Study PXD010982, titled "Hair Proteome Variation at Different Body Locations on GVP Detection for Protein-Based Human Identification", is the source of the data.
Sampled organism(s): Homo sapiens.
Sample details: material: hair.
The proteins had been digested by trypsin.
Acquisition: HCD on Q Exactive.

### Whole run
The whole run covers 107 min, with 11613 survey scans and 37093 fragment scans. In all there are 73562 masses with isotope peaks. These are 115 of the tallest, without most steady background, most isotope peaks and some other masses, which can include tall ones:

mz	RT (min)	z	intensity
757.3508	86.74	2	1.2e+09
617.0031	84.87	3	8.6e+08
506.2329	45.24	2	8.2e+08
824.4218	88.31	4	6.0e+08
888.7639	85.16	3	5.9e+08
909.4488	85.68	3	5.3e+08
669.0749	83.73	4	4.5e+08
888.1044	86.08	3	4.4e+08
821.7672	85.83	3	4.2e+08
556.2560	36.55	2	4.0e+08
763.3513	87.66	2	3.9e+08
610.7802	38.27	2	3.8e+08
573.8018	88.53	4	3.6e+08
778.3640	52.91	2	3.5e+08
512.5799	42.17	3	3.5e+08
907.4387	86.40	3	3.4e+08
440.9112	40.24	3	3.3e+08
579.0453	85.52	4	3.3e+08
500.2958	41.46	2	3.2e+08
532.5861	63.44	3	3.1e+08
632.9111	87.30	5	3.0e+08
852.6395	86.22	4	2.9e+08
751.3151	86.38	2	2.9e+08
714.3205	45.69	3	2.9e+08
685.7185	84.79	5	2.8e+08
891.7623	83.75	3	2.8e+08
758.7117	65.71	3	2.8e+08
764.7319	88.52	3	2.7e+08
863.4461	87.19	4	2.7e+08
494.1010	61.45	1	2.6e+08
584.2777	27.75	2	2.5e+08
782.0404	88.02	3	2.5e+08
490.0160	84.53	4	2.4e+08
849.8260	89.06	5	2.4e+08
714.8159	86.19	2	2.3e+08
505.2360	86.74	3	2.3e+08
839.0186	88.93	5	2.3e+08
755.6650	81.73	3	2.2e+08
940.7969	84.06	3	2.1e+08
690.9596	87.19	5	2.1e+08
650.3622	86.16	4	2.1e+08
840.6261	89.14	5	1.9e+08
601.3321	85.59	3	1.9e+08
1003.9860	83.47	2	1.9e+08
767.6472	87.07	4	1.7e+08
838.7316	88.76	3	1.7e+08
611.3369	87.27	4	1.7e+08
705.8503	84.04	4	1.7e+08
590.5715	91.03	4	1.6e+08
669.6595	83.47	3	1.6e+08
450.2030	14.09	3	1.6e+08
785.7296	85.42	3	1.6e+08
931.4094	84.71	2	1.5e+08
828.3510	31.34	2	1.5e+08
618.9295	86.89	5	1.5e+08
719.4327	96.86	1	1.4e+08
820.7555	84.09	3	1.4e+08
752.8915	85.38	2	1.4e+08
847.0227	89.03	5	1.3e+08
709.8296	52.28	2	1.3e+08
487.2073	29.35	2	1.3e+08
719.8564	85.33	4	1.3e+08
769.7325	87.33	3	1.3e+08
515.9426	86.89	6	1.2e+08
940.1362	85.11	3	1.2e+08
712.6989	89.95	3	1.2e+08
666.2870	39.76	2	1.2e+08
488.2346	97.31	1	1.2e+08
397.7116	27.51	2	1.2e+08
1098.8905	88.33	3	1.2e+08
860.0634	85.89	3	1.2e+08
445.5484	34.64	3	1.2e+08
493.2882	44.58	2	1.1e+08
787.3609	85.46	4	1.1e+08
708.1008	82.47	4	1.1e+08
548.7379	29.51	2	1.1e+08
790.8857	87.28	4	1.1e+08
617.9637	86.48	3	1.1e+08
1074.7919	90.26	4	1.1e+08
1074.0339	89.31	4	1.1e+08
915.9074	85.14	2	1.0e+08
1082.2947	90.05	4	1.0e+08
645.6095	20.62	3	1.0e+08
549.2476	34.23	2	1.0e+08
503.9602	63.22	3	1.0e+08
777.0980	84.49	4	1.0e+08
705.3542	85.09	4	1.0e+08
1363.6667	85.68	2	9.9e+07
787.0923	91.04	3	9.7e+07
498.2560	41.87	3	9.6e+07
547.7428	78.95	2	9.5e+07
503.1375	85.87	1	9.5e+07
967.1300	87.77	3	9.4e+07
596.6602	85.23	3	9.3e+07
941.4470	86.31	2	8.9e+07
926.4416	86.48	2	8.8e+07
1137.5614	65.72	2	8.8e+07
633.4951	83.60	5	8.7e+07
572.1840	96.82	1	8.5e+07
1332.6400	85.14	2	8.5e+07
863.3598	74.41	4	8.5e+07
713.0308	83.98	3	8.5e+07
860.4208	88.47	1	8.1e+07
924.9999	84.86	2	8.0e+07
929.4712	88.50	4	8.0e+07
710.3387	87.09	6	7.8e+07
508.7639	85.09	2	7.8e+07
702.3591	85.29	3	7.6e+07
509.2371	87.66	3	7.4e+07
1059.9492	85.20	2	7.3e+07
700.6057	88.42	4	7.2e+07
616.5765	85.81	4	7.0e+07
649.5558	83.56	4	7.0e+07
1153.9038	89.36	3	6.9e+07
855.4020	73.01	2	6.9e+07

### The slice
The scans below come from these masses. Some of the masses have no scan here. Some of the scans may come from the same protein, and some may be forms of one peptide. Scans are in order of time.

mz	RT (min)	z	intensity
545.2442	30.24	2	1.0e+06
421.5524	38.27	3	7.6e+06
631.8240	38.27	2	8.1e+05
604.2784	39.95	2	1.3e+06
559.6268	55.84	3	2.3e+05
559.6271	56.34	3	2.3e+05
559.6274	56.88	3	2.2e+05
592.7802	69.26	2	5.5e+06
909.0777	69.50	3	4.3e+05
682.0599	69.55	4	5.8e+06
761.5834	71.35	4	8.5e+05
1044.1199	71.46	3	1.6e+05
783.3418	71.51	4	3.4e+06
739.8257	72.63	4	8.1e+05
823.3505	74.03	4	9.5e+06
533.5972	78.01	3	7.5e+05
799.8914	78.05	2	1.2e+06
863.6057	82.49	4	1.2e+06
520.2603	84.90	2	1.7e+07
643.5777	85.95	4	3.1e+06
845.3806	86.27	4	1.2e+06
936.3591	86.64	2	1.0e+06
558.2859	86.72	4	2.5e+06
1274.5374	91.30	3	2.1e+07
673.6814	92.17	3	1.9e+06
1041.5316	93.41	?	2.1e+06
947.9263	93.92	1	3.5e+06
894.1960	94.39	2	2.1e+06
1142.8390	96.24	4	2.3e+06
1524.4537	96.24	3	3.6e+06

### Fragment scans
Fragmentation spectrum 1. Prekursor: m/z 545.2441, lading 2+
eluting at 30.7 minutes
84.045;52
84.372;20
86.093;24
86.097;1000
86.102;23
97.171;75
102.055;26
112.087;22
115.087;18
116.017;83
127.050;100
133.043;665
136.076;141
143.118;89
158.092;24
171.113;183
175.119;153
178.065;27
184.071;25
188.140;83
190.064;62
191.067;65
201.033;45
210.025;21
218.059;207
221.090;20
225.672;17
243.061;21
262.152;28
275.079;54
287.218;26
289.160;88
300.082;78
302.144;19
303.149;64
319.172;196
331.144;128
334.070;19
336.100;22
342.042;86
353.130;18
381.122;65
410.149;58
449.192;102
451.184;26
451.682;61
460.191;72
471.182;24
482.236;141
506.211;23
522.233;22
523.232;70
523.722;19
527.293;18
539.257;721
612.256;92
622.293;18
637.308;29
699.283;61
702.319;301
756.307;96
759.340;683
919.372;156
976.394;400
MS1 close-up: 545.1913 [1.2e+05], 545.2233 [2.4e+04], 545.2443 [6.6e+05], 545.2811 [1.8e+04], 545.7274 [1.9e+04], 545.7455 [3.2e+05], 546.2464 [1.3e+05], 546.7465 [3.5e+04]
Leading candidate: LGC(+57.02)GYGYGSR (secure)
What each peak is:
86.097 immonium L/I
112.087 immonium R-NH3
133.043 immonium C(cam)
136.076 immonium Y
143.118 a2
158.092 y1-NH3
171.113 b2
175.119 y1
190.064 internal-GC(+57.02)-CO
218.059 internal-GC(+57.02)
221.090 internal-GY
262.152 y2
275.079 internal-GC(+57.02)G
302.144 y3-NH3
303.149 a3
319.172 y3
331.144 b3
381.122 internal-C(+57.02)GY
451.184 y8-H2O++
451.682 y8-NH3++
460.191 y8++
482.236 y4
522.233 y5-NH3
539.257 y5
702.319 y6
759.340 y7
919.372 y8
976.394 y9

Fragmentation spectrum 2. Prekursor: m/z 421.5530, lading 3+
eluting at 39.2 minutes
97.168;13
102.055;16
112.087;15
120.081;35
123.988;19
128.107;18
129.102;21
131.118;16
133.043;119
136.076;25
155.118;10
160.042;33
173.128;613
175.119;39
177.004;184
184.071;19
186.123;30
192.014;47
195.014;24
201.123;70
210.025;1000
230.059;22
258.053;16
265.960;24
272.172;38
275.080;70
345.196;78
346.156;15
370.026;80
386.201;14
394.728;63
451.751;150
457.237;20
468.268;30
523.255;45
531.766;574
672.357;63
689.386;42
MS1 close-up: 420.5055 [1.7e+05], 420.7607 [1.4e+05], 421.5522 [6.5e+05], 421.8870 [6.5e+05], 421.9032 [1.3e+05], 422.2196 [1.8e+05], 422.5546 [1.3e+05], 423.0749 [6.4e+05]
Leading candidate: SLC(+57.02)NVGFGRPR (secure)
What each peak is:
112.087 immonium R-NH3
120.081 immonium F
133.043 immonium C(cam)
173.128 a2
175.119 y1
201.123 b2
272.172 y2
275.080 internal-C(+57.02)N
345.196 y6++
394.728 y7++
451.751 y8++
468.268 y4-NH3
523.255 y9-NH3++
531.766 y9++
672.357 y6-NH3
689.386 y6

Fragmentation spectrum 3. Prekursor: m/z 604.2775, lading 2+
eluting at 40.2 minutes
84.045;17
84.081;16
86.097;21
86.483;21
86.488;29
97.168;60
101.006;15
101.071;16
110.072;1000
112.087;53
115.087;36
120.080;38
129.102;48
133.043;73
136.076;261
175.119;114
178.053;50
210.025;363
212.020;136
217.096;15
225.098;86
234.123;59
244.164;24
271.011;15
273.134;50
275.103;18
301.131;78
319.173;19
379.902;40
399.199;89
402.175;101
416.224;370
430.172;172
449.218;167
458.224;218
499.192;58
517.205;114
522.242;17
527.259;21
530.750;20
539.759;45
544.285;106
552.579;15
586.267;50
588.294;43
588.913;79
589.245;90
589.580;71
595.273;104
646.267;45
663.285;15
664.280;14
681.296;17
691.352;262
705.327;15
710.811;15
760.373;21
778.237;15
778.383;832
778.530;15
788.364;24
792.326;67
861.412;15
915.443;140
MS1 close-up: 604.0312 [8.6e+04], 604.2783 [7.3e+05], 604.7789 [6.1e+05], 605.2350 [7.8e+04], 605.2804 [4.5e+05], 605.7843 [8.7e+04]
Leading candidate: (+42.01)-SYHSFQPGSR (secure)
What each peak is:
84.045 immonium Q-NH3
101.071 immonium Q
110.072 immonium H
112.087 immonium R-NH3
120.080 immonium F
136.076 immonium Y
175.119 y1
225.098 internal-HS
273.134 internal-YH-CO
275.103 b2-H2O
301.131 internal-YH
319.173 y3
399.199 y4-NH3
402.175 a3
416.224 y4
430.172 b3
449.218 y8-H2O++
458.224 y8++
499.192 b4-H2O
517.205 b4
527.259 y5-NH3
530.750 y9-H2O++
539.759 y9++
544.285 y5
595.273 precursor-H2O++
646.267 b5-H2O
664.280 b5
691.352 y6
760.373 y7-H2O
778.383 y7
792.326 b6
915.443 y8

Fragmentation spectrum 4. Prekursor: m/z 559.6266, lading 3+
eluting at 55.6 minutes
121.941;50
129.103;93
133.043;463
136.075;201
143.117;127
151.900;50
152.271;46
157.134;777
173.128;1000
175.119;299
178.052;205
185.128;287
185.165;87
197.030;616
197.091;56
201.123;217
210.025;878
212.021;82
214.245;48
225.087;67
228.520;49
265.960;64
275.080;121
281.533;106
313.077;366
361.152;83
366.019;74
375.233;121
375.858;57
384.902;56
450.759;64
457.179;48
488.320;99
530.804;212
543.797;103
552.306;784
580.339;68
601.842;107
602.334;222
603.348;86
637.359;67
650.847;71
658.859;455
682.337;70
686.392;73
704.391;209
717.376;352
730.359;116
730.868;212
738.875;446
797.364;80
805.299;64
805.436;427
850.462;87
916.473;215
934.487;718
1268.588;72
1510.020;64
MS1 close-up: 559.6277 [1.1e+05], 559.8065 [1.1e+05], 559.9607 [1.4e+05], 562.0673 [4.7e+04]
Leading candidate: SLC(+57.02)NVGFGRPR(+0.98)VASR (outside chance) / SLC(+57.02)NVGFGR(+0.98)PRVASR (outside chance)
The doubt is over which residue is modified.
What each peak is (top candidate):
133.043 immonium C(cam)
173.128 a2
175.119 y1
201.123 b2
361.152 b3
457.179 b4-H2O
543.797 y10-NH3++
552.306 y10++
601.842 y11++
658.859 y12++
686.392 y6
730.359 y13-NH3++
738.875 y13++

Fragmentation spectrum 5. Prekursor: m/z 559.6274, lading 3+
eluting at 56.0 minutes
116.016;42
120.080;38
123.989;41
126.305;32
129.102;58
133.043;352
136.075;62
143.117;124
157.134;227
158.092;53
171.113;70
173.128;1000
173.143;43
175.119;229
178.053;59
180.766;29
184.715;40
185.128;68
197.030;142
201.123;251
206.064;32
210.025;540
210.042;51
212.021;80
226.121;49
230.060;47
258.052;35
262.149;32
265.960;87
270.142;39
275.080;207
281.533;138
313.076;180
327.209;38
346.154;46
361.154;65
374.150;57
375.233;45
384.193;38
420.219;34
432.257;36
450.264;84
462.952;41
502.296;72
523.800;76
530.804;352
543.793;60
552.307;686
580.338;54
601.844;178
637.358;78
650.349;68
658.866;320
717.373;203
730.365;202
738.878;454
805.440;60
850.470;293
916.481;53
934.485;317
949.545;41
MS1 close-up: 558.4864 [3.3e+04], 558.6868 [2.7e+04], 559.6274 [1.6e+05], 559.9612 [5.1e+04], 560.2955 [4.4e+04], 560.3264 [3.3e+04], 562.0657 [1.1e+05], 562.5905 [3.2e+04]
Compared with scan 2, this peptide measures about 414.22 Da heavier. Shared peaks include scan 2's b2 and y1. Shifted by that mass, divided by the ion's charge: that scan's y6++ to 552.307 (y10++ here), y7++ to 601.844 (y11++ here), y8++ to 658.866 (y12++ here), y9++ to 738.878 (y13++ here).
Leading candidate: SLC(+57.02)NVGFGR(+0.98)PRVASR (favoured) / SLC(+57.02)NVGFGRPR(+0.98)VASR (outside chance)
The doubt is over which residue is modified.
What each peak is (top candidate):
120.080 immonium F
133.043 immonium C(cam)
143.117 internal-VA-CO
158.092 y1-NH3
171.113 internal-VA
173.128 a2
175.119 y1
201.123 b2
262.149 y2
275.080 internal-C(+57.02)N
361.154 b3
374.150 internal-C(+57.02)NV
432.257 y4
450.264 y8++
523.800 y9++
543.793 y10-NH3++
552.307 y10++
601.844 y11++
650.349 y12-NH3++
658.866 y12++
730.365 y13-NH3++
738.878 y13++

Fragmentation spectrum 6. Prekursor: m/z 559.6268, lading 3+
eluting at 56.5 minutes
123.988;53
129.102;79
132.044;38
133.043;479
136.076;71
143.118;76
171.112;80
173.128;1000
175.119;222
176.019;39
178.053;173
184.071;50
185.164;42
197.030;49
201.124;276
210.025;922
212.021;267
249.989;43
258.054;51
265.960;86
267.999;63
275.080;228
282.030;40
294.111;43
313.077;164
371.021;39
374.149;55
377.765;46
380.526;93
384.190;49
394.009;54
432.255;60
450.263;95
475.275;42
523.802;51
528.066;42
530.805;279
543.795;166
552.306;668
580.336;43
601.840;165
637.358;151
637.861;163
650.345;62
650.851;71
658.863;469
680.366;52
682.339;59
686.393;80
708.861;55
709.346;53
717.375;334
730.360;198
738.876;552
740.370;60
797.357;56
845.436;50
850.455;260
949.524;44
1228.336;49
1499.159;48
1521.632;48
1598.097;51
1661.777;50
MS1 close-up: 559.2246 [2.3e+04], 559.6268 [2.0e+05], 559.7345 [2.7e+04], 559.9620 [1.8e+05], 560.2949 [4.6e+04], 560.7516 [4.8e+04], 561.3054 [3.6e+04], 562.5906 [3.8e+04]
Against scan 2, the neutral mass is about 414.22 Da heavier. Recurring here: that scan's b2 and y1. Shifted by that mass, divided by the ion's charge: scan 2's y2 to 686.393 (y6 here), y6++ to 552.306 (y10++ here), y7++ to 601.840 (y11++ here), y8++ to 658.863 (y12++ here), y9++ to 738.876 (y13++ here).
Leading candidate: SLC(+57.02)NVGFGRPR(+0.98)VASR (favoured) / SLC(+57.02)NVGFGR(+0.98)PRVASR (outside chance)
The doubt is over which residue is modified.
What each peak is (top candidate):
133.043 immonium C(cam)
143.118 internal-VA-CO
171.112 internal-VA
173.128 a2
175.119 y1
201.124 b2
275.080 internal-C(+57.02)N
374.149 internal-C(+57.02)NV
432.255 y4
450.263 y8++
543.795 y10-NH3++
552.306 y10++
601.840 y11++
650.345 y12-NH3++
650.851 y12-NH3++ M+1
658.863 y12++
686.393 y6
730.360 y13-NH3++
738.876 y13++

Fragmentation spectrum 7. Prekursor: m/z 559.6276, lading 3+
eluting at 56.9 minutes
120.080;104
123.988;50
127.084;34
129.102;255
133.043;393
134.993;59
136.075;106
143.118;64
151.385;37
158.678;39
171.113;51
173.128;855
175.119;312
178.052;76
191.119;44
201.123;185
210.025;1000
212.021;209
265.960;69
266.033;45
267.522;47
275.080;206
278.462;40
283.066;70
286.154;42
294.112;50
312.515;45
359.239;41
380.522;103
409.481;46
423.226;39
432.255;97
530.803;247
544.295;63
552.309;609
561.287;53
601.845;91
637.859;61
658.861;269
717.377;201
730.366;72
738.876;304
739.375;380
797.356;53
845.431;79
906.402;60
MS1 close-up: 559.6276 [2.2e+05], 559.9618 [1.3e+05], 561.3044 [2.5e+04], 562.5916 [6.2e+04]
Leading candidate: SLC(+57.02)NVGFGR(+0.98)PRVASR (outside chance) / SLC(+57.02)NVGFGRPR(+0.98)VASR (outside chance)
The doubt is over which residue is modified.
What each peak is (top candidate):
120.080 immonium F
133.043 immonium C(cam)
173.128 a2
175.119 y1
201.123 b2
432.255 y4
552.309 y10++
601.845 y11++
658.861 y12++
730.366 y13-NH3++
738.876 y13++
739.375 y13++ M+1

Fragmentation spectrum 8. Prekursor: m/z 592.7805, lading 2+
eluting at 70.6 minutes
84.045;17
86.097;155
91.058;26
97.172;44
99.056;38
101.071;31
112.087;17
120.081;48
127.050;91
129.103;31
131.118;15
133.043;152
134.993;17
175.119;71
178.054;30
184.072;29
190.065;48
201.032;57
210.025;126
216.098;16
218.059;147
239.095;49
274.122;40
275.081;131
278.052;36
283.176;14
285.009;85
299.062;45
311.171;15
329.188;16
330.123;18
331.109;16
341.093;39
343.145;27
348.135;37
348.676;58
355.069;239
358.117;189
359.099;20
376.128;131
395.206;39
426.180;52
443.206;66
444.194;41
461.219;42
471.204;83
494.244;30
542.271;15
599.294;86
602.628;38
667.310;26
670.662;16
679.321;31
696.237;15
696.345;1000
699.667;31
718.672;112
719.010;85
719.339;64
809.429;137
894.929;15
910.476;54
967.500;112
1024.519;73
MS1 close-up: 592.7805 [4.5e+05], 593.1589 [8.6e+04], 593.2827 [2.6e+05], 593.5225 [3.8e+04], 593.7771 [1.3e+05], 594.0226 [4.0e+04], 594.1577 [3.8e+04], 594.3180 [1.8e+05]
Leading candidate: C(+57.02)GGTLPGFGYR (secure)
What each peak is:
86.097 immonium L/I
112.087 immonium R-NH3
120.081 immonium F
133.043 a1
175.119 y1
190.065 a2
216.098 internal-GGT
218.059 b2
275.081 b3
348.135 a4
348.676 y6++
358.117 b4-H2O
376.128 b4
395.206 y3
471.204 b5-H2O
542.271 y4
599.294 y5
679.321 y6-NH3
696.345 y6
809.429 y7
910.476 y8
967.500 y9
1024.519 y10

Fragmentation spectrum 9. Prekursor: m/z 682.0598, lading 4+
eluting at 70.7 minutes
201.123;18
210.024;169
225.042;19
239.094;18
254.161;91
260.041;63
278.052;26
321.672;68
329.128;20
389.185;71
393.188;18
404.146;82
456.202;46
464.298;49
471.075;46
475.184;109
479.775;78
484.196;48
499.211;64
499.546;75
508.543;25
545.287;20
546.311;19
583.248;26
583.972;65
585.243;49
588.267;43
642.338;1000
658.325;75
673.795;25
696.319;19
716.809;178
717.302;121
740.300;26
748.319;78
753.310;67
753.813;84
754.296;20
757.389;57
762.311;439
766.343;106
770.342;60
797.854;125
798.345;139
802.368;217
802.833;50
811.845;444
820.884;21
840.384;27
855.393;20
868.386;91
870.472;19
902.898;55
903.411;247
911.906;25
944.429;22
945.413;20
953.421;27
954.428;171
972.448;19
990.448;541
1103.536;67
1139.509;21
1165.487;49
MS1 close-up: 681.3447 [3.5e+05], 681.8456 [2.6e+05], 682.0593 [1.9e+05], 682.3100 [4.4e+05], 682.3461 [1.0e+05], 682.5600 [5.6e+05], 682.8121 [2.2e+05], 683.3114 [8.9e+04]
Leading candidate: VSC(+57.02)HTTC(+57.02)YRPTC(+57.02)VISTC(+57.02)PRPLC(+57.02) (secure)
What each peak is:
201.123 internal-IS
254.161 internal-RP
321.672 y5++
329.128 b3-H2O
389.185 y3
456.202 a4
464.298 internal-PRPL
484.196 b4
508.543 b12+++
545.287 y4
583.248 b9++
585.243 b5
642.338 y5
658.325 internal-PTC(+57.02)VIS
753.310 b12-H2O++
753.813 b12-H2O++ M+1
762.311 b12++
802.368 y6
802.833 b13-H2O++
811.845 b13++
868.386 b14++
902.898 b15-H2O++
903.411 y7
911.906 b15++
953.421 b16-H2O++
990.448 y8
1103.536 y9
1165.487 b9

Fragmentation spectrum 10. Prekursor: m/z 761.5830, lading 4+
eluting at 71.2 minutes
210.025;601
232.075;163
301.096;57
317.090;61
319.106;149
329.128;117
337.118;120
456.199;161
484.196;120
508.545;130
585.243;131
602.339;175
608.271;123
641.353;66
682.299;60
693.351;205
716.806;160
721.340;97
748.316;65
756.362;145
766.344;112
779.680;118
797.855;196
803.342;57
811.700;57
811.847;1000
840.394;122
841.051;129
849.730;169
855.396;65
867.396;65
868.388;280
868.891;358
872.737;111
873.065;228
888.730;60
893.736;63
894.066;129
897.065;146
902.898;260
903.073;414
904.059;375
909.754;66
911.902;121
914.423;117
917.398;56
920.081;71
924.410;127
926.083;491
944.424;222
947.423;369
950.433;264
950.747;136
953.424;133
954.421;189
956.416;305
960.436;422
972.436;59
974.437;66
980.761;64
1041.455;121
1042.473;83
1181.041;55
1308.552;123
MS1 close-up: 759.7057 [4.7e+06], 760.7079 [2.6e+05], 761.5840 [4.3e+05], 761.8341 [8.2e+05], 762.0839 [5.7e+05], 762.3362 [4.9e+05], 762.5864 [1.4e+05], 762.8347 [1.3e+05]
Compared with scan 9, this peptide measures about 318.09 Da heavier. Shared peaks include that scan's b4, b5, b12+++, b13++, b14++ and b15++. Moved by the same mass: scan 9's y5 to 960.436 (y8 here), y8 to 1308.552 (y11 here).
Leading candidate: VSC(+57.02)HTTC(+57.02)YRPTC(+57.02)VISTC(+57.02)PRPLC(+57.02)C(+57.02)AS (secure)
What each peak is:
319.106 y3-H2O
329.128 b3-H2O
337.118 y3
456.199 a4
484.196 b4
508.545 b12+++
585.243 b5
608.271 b15+++
682.299 b11++
779.680 b19+++
803.342 b13-NH3++
811.847 b13++
849.730 b21+++
868.388 b14++
868.891 b14++ M+1
902.898 b15-H2O++
903.073 b22+++
911.902 b15++
953.424 b16-H2O++
956.416 b23+++
960.436 y8
1308.552 y11

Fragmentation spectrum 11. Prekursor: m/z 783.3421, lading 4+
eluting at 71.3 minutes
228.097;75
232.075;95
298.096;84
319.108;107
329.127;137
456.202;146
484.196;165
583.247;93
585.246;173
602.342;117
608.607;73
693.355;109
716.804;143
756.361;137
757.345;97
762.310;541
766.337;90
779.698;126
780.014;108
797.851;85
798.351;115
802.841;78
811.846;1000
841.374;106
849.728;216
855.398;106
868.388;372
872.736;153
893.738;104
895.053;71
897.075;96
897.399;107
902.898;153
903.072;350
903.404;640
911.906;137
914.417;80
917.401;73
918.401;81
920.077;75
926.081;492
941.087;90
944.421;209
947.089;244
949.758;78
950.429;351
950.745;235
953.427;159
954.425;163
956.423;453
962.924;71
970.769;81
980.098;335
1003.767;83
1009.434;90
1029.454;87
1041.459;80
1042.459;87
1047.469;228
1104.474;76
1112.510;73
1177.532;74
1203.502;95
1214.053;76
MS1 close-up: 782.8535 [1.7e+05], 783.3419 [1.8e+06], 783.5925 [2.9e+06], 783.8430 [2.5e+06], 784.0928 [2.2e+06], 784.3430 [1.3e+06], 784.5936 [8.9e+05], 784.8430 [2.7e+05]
Relative to scan 10, this peptide measures about 87.04 Da heavier. The peaks in common include scan 10's b4, b5, b13++, b14++, b15++, b21+++, b22+++ and b23+++. Moved by the same mass: that scan's y8 to 1047.469 (y9 here).
Leading candidate: VSC(+57.02)HTTC(+57.02)YRPTC(+57.02)VISTC(+57.02)PRPLC(+57.02)C(+57.02)ASS (secure)
What each peak is:
232.075 internal-C(+57.02)A
298.096 internal-C(+57.02)H
319.108 internal-C(+57.02)AS
329.127 b3-H2O
456.202 a4
484.196 b4
583.247 b9++
585.246 b5
762.310 b12++
802.841 b13-H2O++
811.846 b13++
849.728 b21+++
868.388 b14++
902.898 b15-H2O++
903.072 b22+++
903.404 b22+++ M+1
911.906 b15++
953.427 b16-H2O++
956.423 b23+++
980.098 b24+++
1029.454 y9-H2O
1047.469 y9

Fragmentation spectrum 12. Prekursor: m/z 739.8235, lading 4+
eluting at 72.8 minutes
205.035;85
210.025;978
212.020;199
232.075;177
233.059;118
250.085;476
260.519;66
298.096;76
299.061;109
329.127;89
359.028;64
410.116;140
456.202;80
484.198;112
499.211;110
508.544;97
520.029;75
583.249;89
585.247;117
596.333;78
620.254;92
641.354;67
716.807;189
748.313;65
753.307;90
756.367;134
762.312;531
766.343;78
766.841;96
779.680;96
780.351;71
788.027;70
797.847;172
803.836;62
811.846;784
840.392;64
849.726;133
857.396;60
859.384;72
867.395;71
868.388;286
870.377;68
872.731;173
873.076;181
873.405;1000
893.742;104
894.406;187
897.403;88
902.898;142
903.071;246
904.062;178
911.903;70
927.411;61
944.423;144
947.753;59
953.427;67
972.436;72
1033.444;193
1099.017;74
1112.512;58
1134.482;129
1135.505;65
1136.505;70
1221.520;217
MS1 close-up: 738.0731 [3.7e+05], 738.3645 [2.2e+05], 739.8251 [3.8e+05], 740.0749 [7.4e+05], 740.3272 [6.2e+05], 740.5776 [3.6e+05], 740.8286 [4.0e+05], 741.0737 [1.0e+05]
Against scan 10, the neutral mass is about 87.04 Da lighter. Recurring here: that scan's b5, b12+++, b13++, b14++, b15++, b19+++, b21+++ and b22+++. Shifted by that mass: scan 10's y3 to 250.085 (y2 here), y8 to 873.405 (y7 here), y11 to 1221.520 (y10 here).
Leading candidate: VSC(+57.02)HTTC(+57.02)YRPTC(+57.02)VISTC(+57.02)PRPLC(+57.02)C(+57.02)A (secure)
What each peak is:
232.075 y2-H2O
250.085 y2
298.096 internal-C(+57.02)H
329.127 b3-H2O
410.116 y3
456.202 a4
484.198 b4
508.544 b12+++
583.249 b9++
585.247 b5
620.254 y5
753.307 b12-H2O++
762.312 b12++
779.680 b19+++
811.846 b13++
849.726 b21+++
859.384 b14-H2O++
868.388 b14++
873.405 y7
902.898 b15-H2O++
903.071 b22+++
911.903 b15++
953.427 b16-H2O++
1033.444 y8
1134.482 y9
1221.520 y10

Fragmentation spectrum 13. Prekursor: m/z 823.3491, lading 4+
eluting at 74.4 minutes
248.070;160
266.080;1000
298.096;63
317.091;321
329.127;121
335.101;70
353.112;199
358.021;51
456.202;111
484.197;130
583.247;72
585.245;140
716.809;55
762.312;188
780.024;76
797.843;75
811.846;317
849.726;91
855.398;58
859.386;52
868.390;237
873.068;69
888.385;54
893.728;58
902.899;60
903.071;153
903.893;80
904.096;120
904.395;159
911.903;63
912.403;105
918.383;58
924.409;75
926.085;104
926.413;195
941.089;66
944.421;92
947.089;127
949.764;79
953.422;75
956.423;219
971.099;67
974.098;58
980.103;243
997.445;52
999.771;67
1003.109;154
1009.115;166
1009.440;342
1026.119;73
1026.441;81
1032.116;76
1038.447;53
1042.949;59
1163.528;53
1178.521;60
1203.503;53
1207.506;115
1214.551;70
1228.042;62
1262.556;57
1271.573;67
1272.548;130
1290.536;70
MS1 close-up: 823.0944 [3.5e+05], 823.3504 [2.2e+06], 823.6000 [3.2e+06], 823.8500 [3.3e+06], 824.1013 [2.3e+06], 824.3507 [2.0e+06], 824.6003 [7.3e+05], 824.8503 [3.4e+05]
Against scan 11, the neutral mass is about 160.03 Da heavier. Recurring here: that scan's b12++, b13++, b14++, b15++, b21+++, b22+++, b23+++ and b24+++. Moved by the same mass: that scan's y9 to 1207.506 (y10 here).
Leading candidate: VSC(+57.02)HTTC(+57.02)YRPTC(+57.02)VISTC(+57.02)PRPLC(+57.02)C(+57.02)ASSC(+57.02) (secure)
What each peak is:
248.070 y2-H2O
266.080 y2
298.096 internal-C(+57.02)H
329.127 b3-H2O
335.101 y3-H2O
353.112 y3
456.202 a4
484.197 b4
583.247 b9++
585.245 b5
762.312 b12++
811.846 b13++
849.726 b21+++
859.386 b14-H2O++
868.390 b14++
902.899 b15-H2O++
903.071 b22+++
911.903 b15++
912.403 b15++ M+1
953.422 b16-H2O++
956.423 b23+++
980.103 b24+++
1207.506 y10

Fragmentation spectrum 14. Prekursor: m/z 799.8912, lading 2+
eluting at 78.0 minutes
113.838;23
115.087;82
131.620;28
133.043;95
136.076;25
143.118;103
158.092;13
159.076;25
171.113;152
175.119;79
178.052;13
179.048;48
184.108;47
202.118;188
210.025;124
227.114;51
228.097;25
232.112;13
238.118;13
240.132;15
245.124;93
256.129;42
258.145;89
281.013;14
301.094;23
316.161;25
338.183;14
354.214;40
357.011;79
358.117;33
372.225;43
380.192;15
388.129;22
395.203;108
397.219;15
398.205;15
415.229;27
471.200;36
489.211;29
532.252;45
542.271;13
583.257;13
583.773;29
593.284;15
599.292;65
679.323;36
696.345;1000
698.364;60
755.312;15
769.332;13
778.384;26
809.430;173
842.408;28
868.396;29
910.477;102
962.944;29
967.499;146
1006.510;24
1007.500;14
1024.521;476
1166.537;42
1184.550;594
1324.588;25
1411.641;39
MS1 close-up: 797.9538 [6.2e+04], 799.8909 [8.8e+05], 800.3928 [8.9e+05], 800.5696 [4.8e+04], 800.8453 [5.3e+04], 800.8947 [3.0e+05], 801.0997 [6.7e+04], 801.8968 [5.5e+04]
Compared with scan 8, this peptide measures about 414.22 Da heavier. Recurring here: that scan's y3, y4, y5, y6, y7, y8, y9 and y10.
Leading candidate: VASR(+0.98)C(+57.02)GGTLPGFGYR (probable)
What each peak is:
133.043 immonium C(cam)
136.076 immonium Y
143.118 a2
158.092 y1-NH3
159.076 internal-AS
171.113 b2
175.119 y1
227.114 internal-SR(+0.98)-H2O
240.132 b3-H2O
245.124 internal-SR(+0.98)
258.145 b3
316.161 internal-ASR(+0.98)
338.183 y2
395.203 y3
397.219 b4-H2O
398.205 b4-NH3
415.229 b4
542.271 y4
583.773 y11-H2O++
599.292 y5
679.323 y6-NH3
696.345 y6
809.430 y7
910.477 y8
967.499 y9
1006.510 y10-H2O
1007.500 y10-NH3
1024.521 y10
1166.537 y11-H2O
1184.550 y11
1411.641 y13-NH3

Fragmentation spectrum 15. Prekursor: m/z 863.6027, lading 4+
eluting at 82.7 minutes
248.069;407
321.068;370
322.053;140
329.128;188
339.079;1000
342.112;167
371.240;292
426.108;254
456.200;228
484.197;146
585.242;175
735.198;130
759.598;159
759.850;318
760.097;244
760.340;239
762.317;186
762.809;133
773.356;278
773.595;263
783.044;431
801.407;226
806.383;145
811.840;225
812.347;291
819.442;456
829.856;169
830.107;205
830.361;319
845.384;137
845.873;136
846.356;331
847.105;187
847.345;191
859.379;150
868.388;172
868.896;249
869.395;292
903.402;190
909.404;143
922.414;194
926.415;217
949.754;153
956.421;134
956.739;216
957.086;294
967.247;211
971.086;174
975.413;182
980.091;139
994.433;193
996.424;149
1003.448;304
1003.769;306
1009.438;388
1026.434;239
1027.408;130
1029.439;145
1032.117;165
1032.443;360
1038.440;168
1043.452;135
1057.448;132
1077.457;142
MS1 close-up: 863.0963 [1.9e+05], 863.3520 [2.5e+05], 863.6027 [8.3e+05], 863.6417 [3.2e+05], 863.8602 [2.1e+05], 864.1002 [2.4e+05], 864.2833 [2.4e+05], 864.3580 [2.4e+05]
Leading candidate: VSC(+57.02)HTTC(+57.02)YRPTC(+57.02)VISTC(+57.02)PR(+0.98)PLC(+57.02)C(+57.02)ASSC(+57.02)C(+57.02) (outside chance) / VSC(+57.02)HTTC(+57.02)YRPTC(+57.02)VISTC(+57.02)PRPLC(+57.02)C(+57.02)ASSC(+57.02)C(+57.02) via the M+1 peak (outside chance)
What each peak is (top candidate):
321.068 y2-H2O
329.128 b3-H2O
339.079 y2
426.108 y3
456.200 a4
484.197 b4
585.242 b5
762.317 b12++
811.840 b13++
812.347 b20+++
859.379 b14-H2O++
868.388 b14++
868.896 b14++ M+1
869.395 b14++ M+2
903.402 b22+++
956.739 b23+++
1009.438 b25+++
1038.440 b26+++

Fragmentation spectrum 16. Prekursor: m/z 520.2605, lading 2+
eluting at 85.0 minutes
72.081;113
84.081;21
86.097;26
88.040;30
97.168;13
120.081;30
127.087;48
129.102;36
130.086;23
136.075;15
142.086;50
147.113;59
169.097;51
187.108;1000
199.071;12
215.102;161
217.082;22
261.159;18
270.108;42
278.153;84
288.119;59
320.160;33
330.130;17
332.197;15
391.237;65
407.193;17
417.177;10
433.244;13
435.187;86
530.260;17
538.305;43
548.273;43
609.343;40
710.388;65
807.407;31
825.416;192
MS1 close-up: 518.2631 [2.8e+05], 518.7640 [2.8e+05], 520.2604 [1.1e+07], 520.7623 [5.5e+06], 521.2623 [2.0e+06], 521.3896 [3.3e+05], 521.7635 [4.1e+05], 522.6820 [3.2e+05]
Leading candidate: DVDTAFLMK (secure)
What each peak is:
72.081 immonium V
84.081 immonium K-NH3
86.097 immonium L/I
88.040 a1
120.081 immonium F
129.102 y1-H2O
130.086 y1-NH3
147.113 y1
187.108 a2
199.071 internal-DT-H2O
215.102 b2
217.082 internal-DT
261.159 internal-FL
270.108 internal-DTA-H2O
278.153 y2
288.119 internal-DTA
320.160 internal-TAF
330.130 b3
332.197 internal-AFL
391.237 y3
433.244 internal-TAFL
435.187 internal-DTAF
538.305 y4
609.343 y5
710.388 y6
807.407 y7-H2O
825.416 y7

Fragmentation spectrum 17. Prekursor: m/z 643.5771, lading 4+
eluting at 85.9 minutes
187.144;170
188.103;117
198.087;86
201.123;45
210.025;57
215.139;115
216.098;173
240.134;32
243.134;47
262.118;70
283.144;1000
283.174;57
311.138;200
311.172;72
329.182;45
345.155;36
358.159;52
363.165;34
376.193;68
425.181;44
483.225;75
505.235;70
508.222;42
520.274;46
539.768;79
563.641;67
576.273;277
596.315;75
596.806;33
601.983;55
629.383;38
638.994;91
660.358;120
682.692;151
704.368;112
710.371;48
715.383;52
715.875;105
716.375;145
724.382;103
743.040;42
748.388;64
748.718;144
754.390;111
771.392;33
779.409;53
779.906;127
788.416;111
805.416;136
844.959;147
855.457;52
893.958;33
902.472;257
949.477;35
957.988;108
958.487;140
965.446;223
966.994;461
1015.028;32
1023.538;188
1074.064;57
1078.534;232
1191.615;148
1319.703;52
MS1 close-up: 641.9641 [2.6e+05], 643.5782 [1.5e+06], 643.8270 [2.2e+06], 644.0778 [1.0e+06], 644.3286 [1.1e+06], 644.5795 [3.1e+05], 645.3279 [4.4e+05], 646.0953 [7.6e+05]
Leading candidate: YFNTIEDLQQKILC(+57.02)TKAENSR (secure)
What each peak is:
187.144 internal-TI-CO
188.103 internal-NT-CO
198.087 internal-NT-H2O
215.139 internal-TI
216.098 internal-NT
243.134 internal-IE
262.118 internal-FN
283.144 a2
311.138 b2
311.172 internal-NTI-H2O
329.182 internal-NTI
345.155 internal-FNT-H2O
358.159 internal-IED
363.165 internal-FNT
376.193 y3
425.181 b3
483.225 y8++
505.235 y4
508.222 b4-H2O
539.768 y9++
563.641 y14+++
576.273 y5
596.315 y10++
601.983 y15+++
660.358 y11++
682.692 y17+++
704.368 y6
715.383 y12-H2O++
715.875 y12-NH3++
716.375 y18+++
724.382 y12++
754.390 y19+++
779.409 y13-H2O++
779.906 y13-NH3++
788.416 y13++
805.416 y7
844.959 y14++
893.958 y15-NH3++
902.472 y15++
957.988 y16-H2O++
958.487 y16-NH3++
965.446 y8
966.994 y16++
1015.028 y17-NH3++
1023.538 y17++
1074.064 y18++
1078.534 y9
1191.615 y10
1319.703 y11

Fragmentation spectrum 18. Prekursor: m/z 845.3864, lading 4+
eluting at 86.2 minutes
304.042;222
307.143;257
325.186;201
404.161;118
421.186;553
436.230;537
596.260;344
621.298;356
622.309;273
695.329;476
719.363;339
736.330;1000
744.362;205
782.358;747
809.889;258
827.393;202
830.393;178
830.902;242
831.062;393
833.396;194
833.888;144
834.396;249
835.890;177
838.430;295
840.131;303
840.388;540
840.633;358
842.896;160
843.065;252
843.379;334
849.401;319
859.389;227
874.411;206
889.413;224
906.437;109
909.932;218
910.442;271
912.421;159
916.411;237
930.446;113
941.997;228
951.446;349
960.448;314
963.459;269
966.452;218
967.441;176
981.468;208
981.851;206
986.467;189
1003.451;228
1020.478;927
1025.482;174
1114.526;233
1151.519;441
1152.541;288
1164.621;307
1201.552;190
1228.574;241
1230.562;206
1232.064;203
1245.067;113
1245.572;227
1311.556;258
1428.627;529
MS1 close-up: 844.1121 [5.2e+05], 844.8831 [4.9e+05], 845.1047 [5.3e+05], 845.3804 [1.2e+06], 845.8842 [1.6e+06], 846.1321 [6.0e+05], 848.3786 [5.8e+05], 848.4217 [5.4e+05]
Leading candidate: VNKTDTKPVQMMNMEATFC(+57.02)MGNIDSINC(+57.02)K via the M+1 peak (secure)
What each peak is:
307.143 y2
325.186 b3-NH3
404.161 y3-NH3
421.186 y3
621.298 y5
736.330 y6
744.362 b13++
809.889 b14++
840.633 precursor-H2O++++
849.401 y7
874.411 b15++
909.932 b16++
951.446 b17-H2O++
960.448 b17++
963.459 y8
1003.451 y9-NH3
1020.478 y9
1025.482 b18-NH3++
1151.519 y10
1311.556 y11

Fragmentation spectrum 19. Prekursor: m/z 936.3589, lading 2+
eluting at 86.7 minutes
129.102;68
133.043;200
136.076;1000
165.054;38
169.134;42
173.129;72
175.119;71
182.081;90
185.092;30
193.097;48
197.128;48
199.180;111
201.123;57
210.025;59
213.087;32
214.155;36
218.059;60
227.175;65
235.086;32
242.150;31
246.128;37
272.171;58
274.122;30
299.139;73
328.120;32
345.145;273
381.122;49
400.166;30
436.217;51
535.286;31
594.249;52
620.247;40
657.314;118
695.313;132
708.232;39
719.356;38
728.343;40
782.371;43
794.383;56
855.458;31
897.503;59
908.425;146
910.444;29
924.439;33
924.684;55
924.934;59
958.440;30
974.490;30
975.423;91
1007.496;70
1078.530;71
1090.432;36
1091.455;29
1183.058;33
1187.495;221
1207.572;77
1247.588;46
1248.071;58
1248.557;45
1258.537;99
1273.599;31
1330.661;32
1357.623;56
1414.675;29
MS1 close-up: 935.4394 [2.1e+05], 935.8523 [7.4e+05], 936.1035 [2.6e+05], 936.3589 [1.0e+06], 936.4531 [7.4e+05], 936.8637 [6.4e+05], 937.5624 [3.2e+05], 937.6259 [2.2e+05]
Leading candidate: SLC(+57.02)GYGYGC(+57.02)GSGSGYYY via the M+1 peak (uncertain)
What each peak is:
133.043 immonium C(cam)
136.076 immonium Y
173.129 a2
182.081 y1
201.123 b2
345.145 y2
381.122 internal-C(+57.02)GY
400.166 b4-H2O
620.247 b6-H2O

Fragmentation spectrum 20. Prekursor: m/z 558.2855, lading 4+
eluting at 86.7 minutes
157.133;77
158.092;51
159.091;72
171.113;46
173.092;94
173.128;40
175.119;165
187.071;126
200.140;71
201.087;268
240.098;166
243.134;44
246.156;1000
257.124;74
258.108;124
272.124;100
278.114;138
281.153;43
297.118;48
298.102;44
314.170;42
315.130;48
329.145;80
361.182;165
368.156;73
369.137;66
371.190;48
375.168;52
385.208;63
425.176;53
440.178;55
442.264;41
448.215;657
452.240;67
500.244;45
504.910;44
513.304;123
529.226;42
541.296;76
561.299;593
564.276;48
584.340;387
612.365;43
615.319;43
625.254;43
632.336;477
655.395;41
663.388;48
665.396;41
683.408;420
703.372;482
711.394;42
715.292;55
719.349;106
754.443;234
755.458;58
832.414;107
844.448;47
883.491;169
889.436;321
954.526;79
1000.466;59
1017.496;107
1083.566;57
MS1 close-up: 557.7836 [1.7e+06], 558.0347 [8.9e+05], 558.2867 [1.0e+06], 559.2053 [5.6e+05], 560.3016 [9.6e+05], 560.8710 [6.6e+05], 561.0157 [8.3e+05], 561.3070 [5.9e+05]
Leading candidate: AKLEAAVAEAEQQGEATLSDAK (probable)
What each peak is:
200.140 b2
442.264 b4
513.304 b5
584.340 b6
665.396 b7-H2O
683.408 b7
754.443 b8
883.491 b9
954.526 b10
1083.566 b11

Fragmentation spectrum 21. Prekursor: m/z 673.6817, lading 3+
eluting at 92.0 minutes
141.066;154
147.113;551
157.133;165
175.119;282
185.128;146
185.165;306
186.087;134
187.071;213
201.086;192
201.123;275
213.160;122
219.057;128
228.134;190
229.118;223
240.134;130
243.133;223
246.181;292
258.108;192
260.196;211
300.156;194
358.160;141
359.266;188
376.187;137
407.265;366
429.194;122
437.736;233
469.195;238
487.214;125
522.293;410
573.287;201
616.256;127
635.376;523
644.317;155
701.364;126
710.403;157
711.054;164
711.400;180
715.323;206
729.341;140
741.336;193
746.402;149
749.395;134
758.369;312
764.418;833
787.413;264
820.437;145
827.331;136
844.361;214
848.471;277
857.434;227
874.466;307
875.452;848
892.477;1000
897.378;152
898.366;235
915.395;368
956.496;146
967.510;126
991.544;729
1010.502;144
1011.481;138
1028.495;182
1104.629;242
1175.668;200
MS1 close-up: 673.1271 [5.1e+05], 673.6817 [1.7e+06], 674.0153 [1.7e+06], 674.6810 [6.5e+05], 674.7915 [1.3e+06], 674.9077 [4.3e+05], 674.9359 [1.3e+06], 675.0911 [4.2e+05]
Leading candidate: ADLETNAEALVQEIDFLK (secure)
What each peak is:
147.113 y1
157.133 internal-AL-CO
185.128 internal-AL
185.165 internal-LV-CO
186.087 internal-NA
187.071 b2
201.086 internal-AE
201.123 internal-DL-CO
213.160 internal-LV
228.134 internal-VQ
229.118 internal-DL
243.133 internal-LE
258.108 internal-QE
260.196 y2
300.156 b3
358.160 internal-DLE
376.187 internal-IDF
407.265 y3
429.194 b4
437.736 y7-H2O++
522.293 y4
635.376 y5
715.323 b7
746.402 y6-H2O
764.418 y6
787.413 y14-NH3++
844.361 b8
874.466 y7-H2O
875.452 y7-NH3
892.477 y7
991.544 y8
1028.495 b10
1104.629 y9
1175.668 y10

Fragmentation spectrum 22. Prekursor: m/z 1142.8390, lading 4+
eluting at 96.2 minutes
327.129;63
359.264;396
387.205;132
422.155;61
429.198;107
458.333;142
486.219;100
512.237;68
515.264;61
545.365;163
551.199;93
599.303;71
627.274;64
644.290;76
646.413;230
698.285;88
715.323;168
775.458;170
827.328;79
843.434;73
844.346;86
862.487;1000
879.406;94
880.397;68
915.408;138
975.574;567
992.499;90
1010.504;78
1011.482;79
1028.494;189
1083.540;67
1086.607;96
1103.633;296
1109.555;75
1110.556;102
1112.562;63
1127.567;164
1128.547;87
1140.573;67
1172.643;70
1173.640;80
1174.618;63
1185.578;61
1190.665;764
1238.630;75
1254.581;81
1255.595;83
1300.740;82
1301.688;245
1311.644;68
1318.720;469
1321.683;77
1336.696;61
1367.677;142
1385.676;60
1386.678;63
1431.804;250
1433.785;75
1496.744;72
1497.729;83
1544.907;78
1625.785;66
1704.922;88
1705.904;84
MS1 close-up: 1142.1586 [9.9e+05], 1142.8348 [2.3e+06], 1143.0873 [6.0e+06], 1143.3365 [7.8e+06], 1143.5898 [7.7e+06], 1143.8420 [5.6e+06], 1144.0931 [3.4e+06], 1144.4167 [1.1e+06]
Relative to scan 21, the neutral mass is about 2549.30 Da heavier. Recurring here: scan 21's b4, b7 and b10.
Leading candidate: ADLETNAEALVQEIDFLKSLYEEEIC(+57.02)LLQSQISETSVIVK (secure)
What each peak is:
359.264 y3
387.205 internal-IC(+57.02)L
422.155 internal-YEE
429.198 b4
458.333 y4
486.219 internal-QEID
512.237 b5-H2O
515.264 internal-C(+57.02)LLQ
545.365 y5
551.199 internal-YEEE
644.290 b6
646.413 y6
715.323 b7
775.458 y7
827.328 b8-NH3
862.487 y8
915.408 b9
975.574 y9
992.499 b18-NH3++
1028.494 b10
1086.607 y10-NH3
1103.633 y10
1109.555 b11-H2O
1110.556 b11-H2O M+1
1127.567 b11
1172.643 y11-H2O
1173.640 y11-NH3
1190.665 y11
1301.688 y12-NH3
1311.644 b23++
1318.720 y12
1431.804 y13
1497.729 b14
1544.907 y14
1625.785 b28++
1704.922 y15

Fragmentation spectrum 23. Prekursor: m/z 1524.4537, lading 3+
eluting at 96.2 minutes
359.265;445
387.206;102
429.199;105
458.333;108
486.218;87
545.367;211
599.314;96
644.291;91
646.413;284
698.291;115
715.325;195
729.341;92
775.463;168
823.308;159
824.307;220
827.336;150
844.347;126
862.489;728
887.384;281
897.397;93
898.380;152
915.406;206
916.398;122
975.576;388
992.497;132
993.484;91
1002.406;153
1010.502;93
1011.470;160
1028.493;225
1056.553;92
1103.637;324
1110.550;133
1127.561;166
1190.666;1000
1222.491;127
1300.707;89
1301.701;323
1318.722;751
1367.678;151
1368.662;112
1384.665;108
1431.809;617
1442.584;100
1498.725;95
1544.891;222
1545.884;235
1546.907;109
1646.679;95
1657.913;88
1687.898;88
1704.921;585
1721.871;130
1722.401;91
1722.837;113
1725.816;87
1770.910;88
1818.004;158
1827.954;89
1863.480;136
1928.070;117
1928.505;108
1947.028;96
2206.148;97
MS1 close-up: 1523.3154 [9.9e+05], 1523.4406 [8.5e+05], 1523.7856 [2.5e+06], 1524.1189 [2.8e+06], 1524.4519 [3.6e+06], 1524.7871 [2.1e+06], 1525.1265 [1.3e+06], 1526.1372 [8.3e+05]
Leading candidate: ADLETNAEALVQEIDFLKSLYEEEIC(+57.02)LLQSQISETSVIVK via the M+3 peak (favoured) / ADLETNAEALVQ(+0.98)EIDFLKSLYEEEIC(+57.02)LLQSQISETSVIVK via the M+2 peak (outside chance)
Deamidation and a 13C precursor both add about 1 Da.
What each peak is (top candidate):
359.265 y3
387.206 internal-IC(+57.02)L
429.199 b4
458.333 y4
486.218 internal-QEID
545.367 y5
644.291 b6
646.413 y6
715.325 b7
775.463 y7
827.336 b8-NH3
862.489 y8
897.397 b9-H2O
898.380 b9-NH3
915.406 b9
975.576 y9
992.497 b18-NH3++
1011.470 b10-NH3
1028.493 b10
1103.637 y10
1127.561 b11
1190.666 y11
1300.707 y12-H2O
1301.701 y12-NH3
1318.722 y12
1384.665 b13
1431.809 y13
1544.891 y14
1545.884 y14 M+1
1687.898 y15-NH3
1704.921 y15
1770.910 y30++
1818.004 y16

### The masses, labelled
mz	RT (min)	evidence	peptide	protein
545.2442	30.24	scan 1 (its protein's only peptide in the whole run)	LGC(+57.02)GYGYGSR	KRTAP6-1 (or a close relative) (rests on one peptide)
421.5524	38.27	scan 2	SLC(+57.02)NVGFGRPR	KRT82 (or a close relative)
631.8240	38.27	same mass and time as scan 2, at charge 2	SLC(+57.02)NVGFGRPR	KRT82 (or a close relative)
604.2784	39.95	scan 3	(+42.01)-SYHSFQPGSR	KRT82 (or a close relative)
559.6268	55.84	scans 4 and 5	SLC(+57.02)NVGFGR(+0.98)PRVASR (site uncertain)	KRT82 (or a close relative)
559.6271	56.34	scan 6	SLC(+57.02)NVGFGRPR(+0.98)VASR (site uncertain)	KRT82 (or a close relative)
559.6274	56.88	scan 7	SLC(+57.02)NVGFGR(+0.98)PRVASR (only a guess)	KRT82 (or a close relative), if the peptide is right
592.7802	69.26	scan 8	C(+57.02)GGTLPGFGYR	KRT82 (or a close relative)
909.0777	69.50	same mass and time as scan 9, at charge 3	VSC(+57.02)HTTC(+57.02)YRPTC(+57.02)VISTC(+57.02)PRPLC(+57.02)	KRTAP4-6 (or a close relative)
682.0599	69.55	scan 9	VSC(+57.02)HTTC(+57.02)YRPTC(+57.02)VISTC(+57.02)PRPLC(+57.02)	KRTAP4-6 (or a close relative)
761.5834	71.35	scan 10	VSC(+57.02)HTTC(+57.02)YRPTC(+57.02)VISTC(+57.02)PRPLC(+57.02)C(+57.02)AS	KRTAP4-6 (or a close relative)
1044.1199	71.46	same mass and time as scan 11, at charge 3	VSC(+57.02)HTTC(+57.02)YRPTC(+57.02)VISTC(+57.02)PRPLC(+57.02)C(+57.02)ASS	KRTAP4-6 (or a close relative)
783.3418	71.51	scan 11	VSC(+57.02)HTTC(+57.02)YRPTC(+57.02)VISTC(+57.02)PRPLC(+57.02)C(+57.02)ASS	KRTAP4-6 (or a close relative)
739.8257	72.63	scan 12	VSC(+57.02)HTTC(+57.02)YRPTC(+57.02)VISTC(+57.02)PRPLC(+57.02)C(+57.02)A	KRTAP4-6 (or a close relative)
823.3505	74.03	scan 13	VSC(+57.02)HTTC(+57.02)YRPTC(+57.02)VISTC(+57.02)PRPLC(+57.02)C(+57.02)ASSC(+57.02)	KRTAP4-6 (or a close relative)
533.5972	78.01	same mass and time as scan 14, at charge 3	VASR(+0.98)C(+57.02)GGTLPGFGYR	KRT82 (or a close relative)
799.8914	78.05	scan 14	VASR(+0.98)C(+57.02)GGTLPGFGYR	KRT82 (or a close relative)
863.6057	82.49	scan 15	VSC(+57.02)HTTC(+57.02)YRPTC(+57.02)VISTC(+57.02)PR(+0.98)PLC(+57.02)C(+57.02)ASSC(+57.02)C(+57.02) (only a guess)	KRTAP4-6 (or a close relative), if the peptide is right
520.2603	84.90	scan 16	DVDTAFLMK	KRT82 (or a close relative)
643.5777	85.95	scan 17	YFNTIEDLQQKILC(+57.02)TKAENSR	KRT40 (or a close relative)
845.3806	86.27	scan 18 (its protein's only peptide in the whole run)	VNKTDTKPVQMMNMEATFC(+57.02)MGNIDSINC(+57.02)K via the M+1 peak	SERPINB5 (rests on one peptide)
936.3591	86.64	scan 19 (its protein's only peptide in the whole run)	SLC(+57.02)GYGYGC(+57.02)GSGSGYYY via the M+1 peak (uncertain)	KRTAP6-1 (or a close relative), if the peptide is right (rests on one peptide)
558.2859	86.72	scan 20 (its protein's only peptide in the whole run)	AKLEAAVAEAEQQGEATLSDAK	KRT84 (or a close relative) (rests on one peptide)
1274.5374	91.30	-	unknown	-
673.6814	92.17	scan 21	ADLETNAEALVQEIDFLK	KRT82 (or a close relative)
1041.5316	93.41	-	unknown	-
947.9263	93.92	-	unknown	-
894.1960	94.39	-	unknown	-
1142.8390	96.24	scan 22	ADLETNAEALVQEIDFLKSLYEEEIC(+57.02)LLQSQISETSVIVK	KRT82 (or a close relative)
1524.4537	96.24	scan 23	ADLETNAEALVQEIDFLKSLYEEEIC(+57.02)LLQSQISETSVIVK via the M+3 peak (uncertain)	KRT82 (or a close relative)

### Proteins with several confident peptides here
- Scans 2, 3, 5, 6, 8, 14, 16, 21, 22 and 23: 8 peptides of Keratin, type II cuticular Hb2 (KRT82, Q9NSB4). These scans cover residues 2-11, 56-81 and 228-276 of its 513 residues. Scans 4 and 7 may belong here too.
- Scans 9, 10, 11, 12 and 13: 5 peptides of Keratin-associated protein 4-6 (KRTAP4-6, Q9BYQ5). These scans cover residues 178-204 of its 205 residues. Each could also come from a close relative. Scan 15 may belong here too.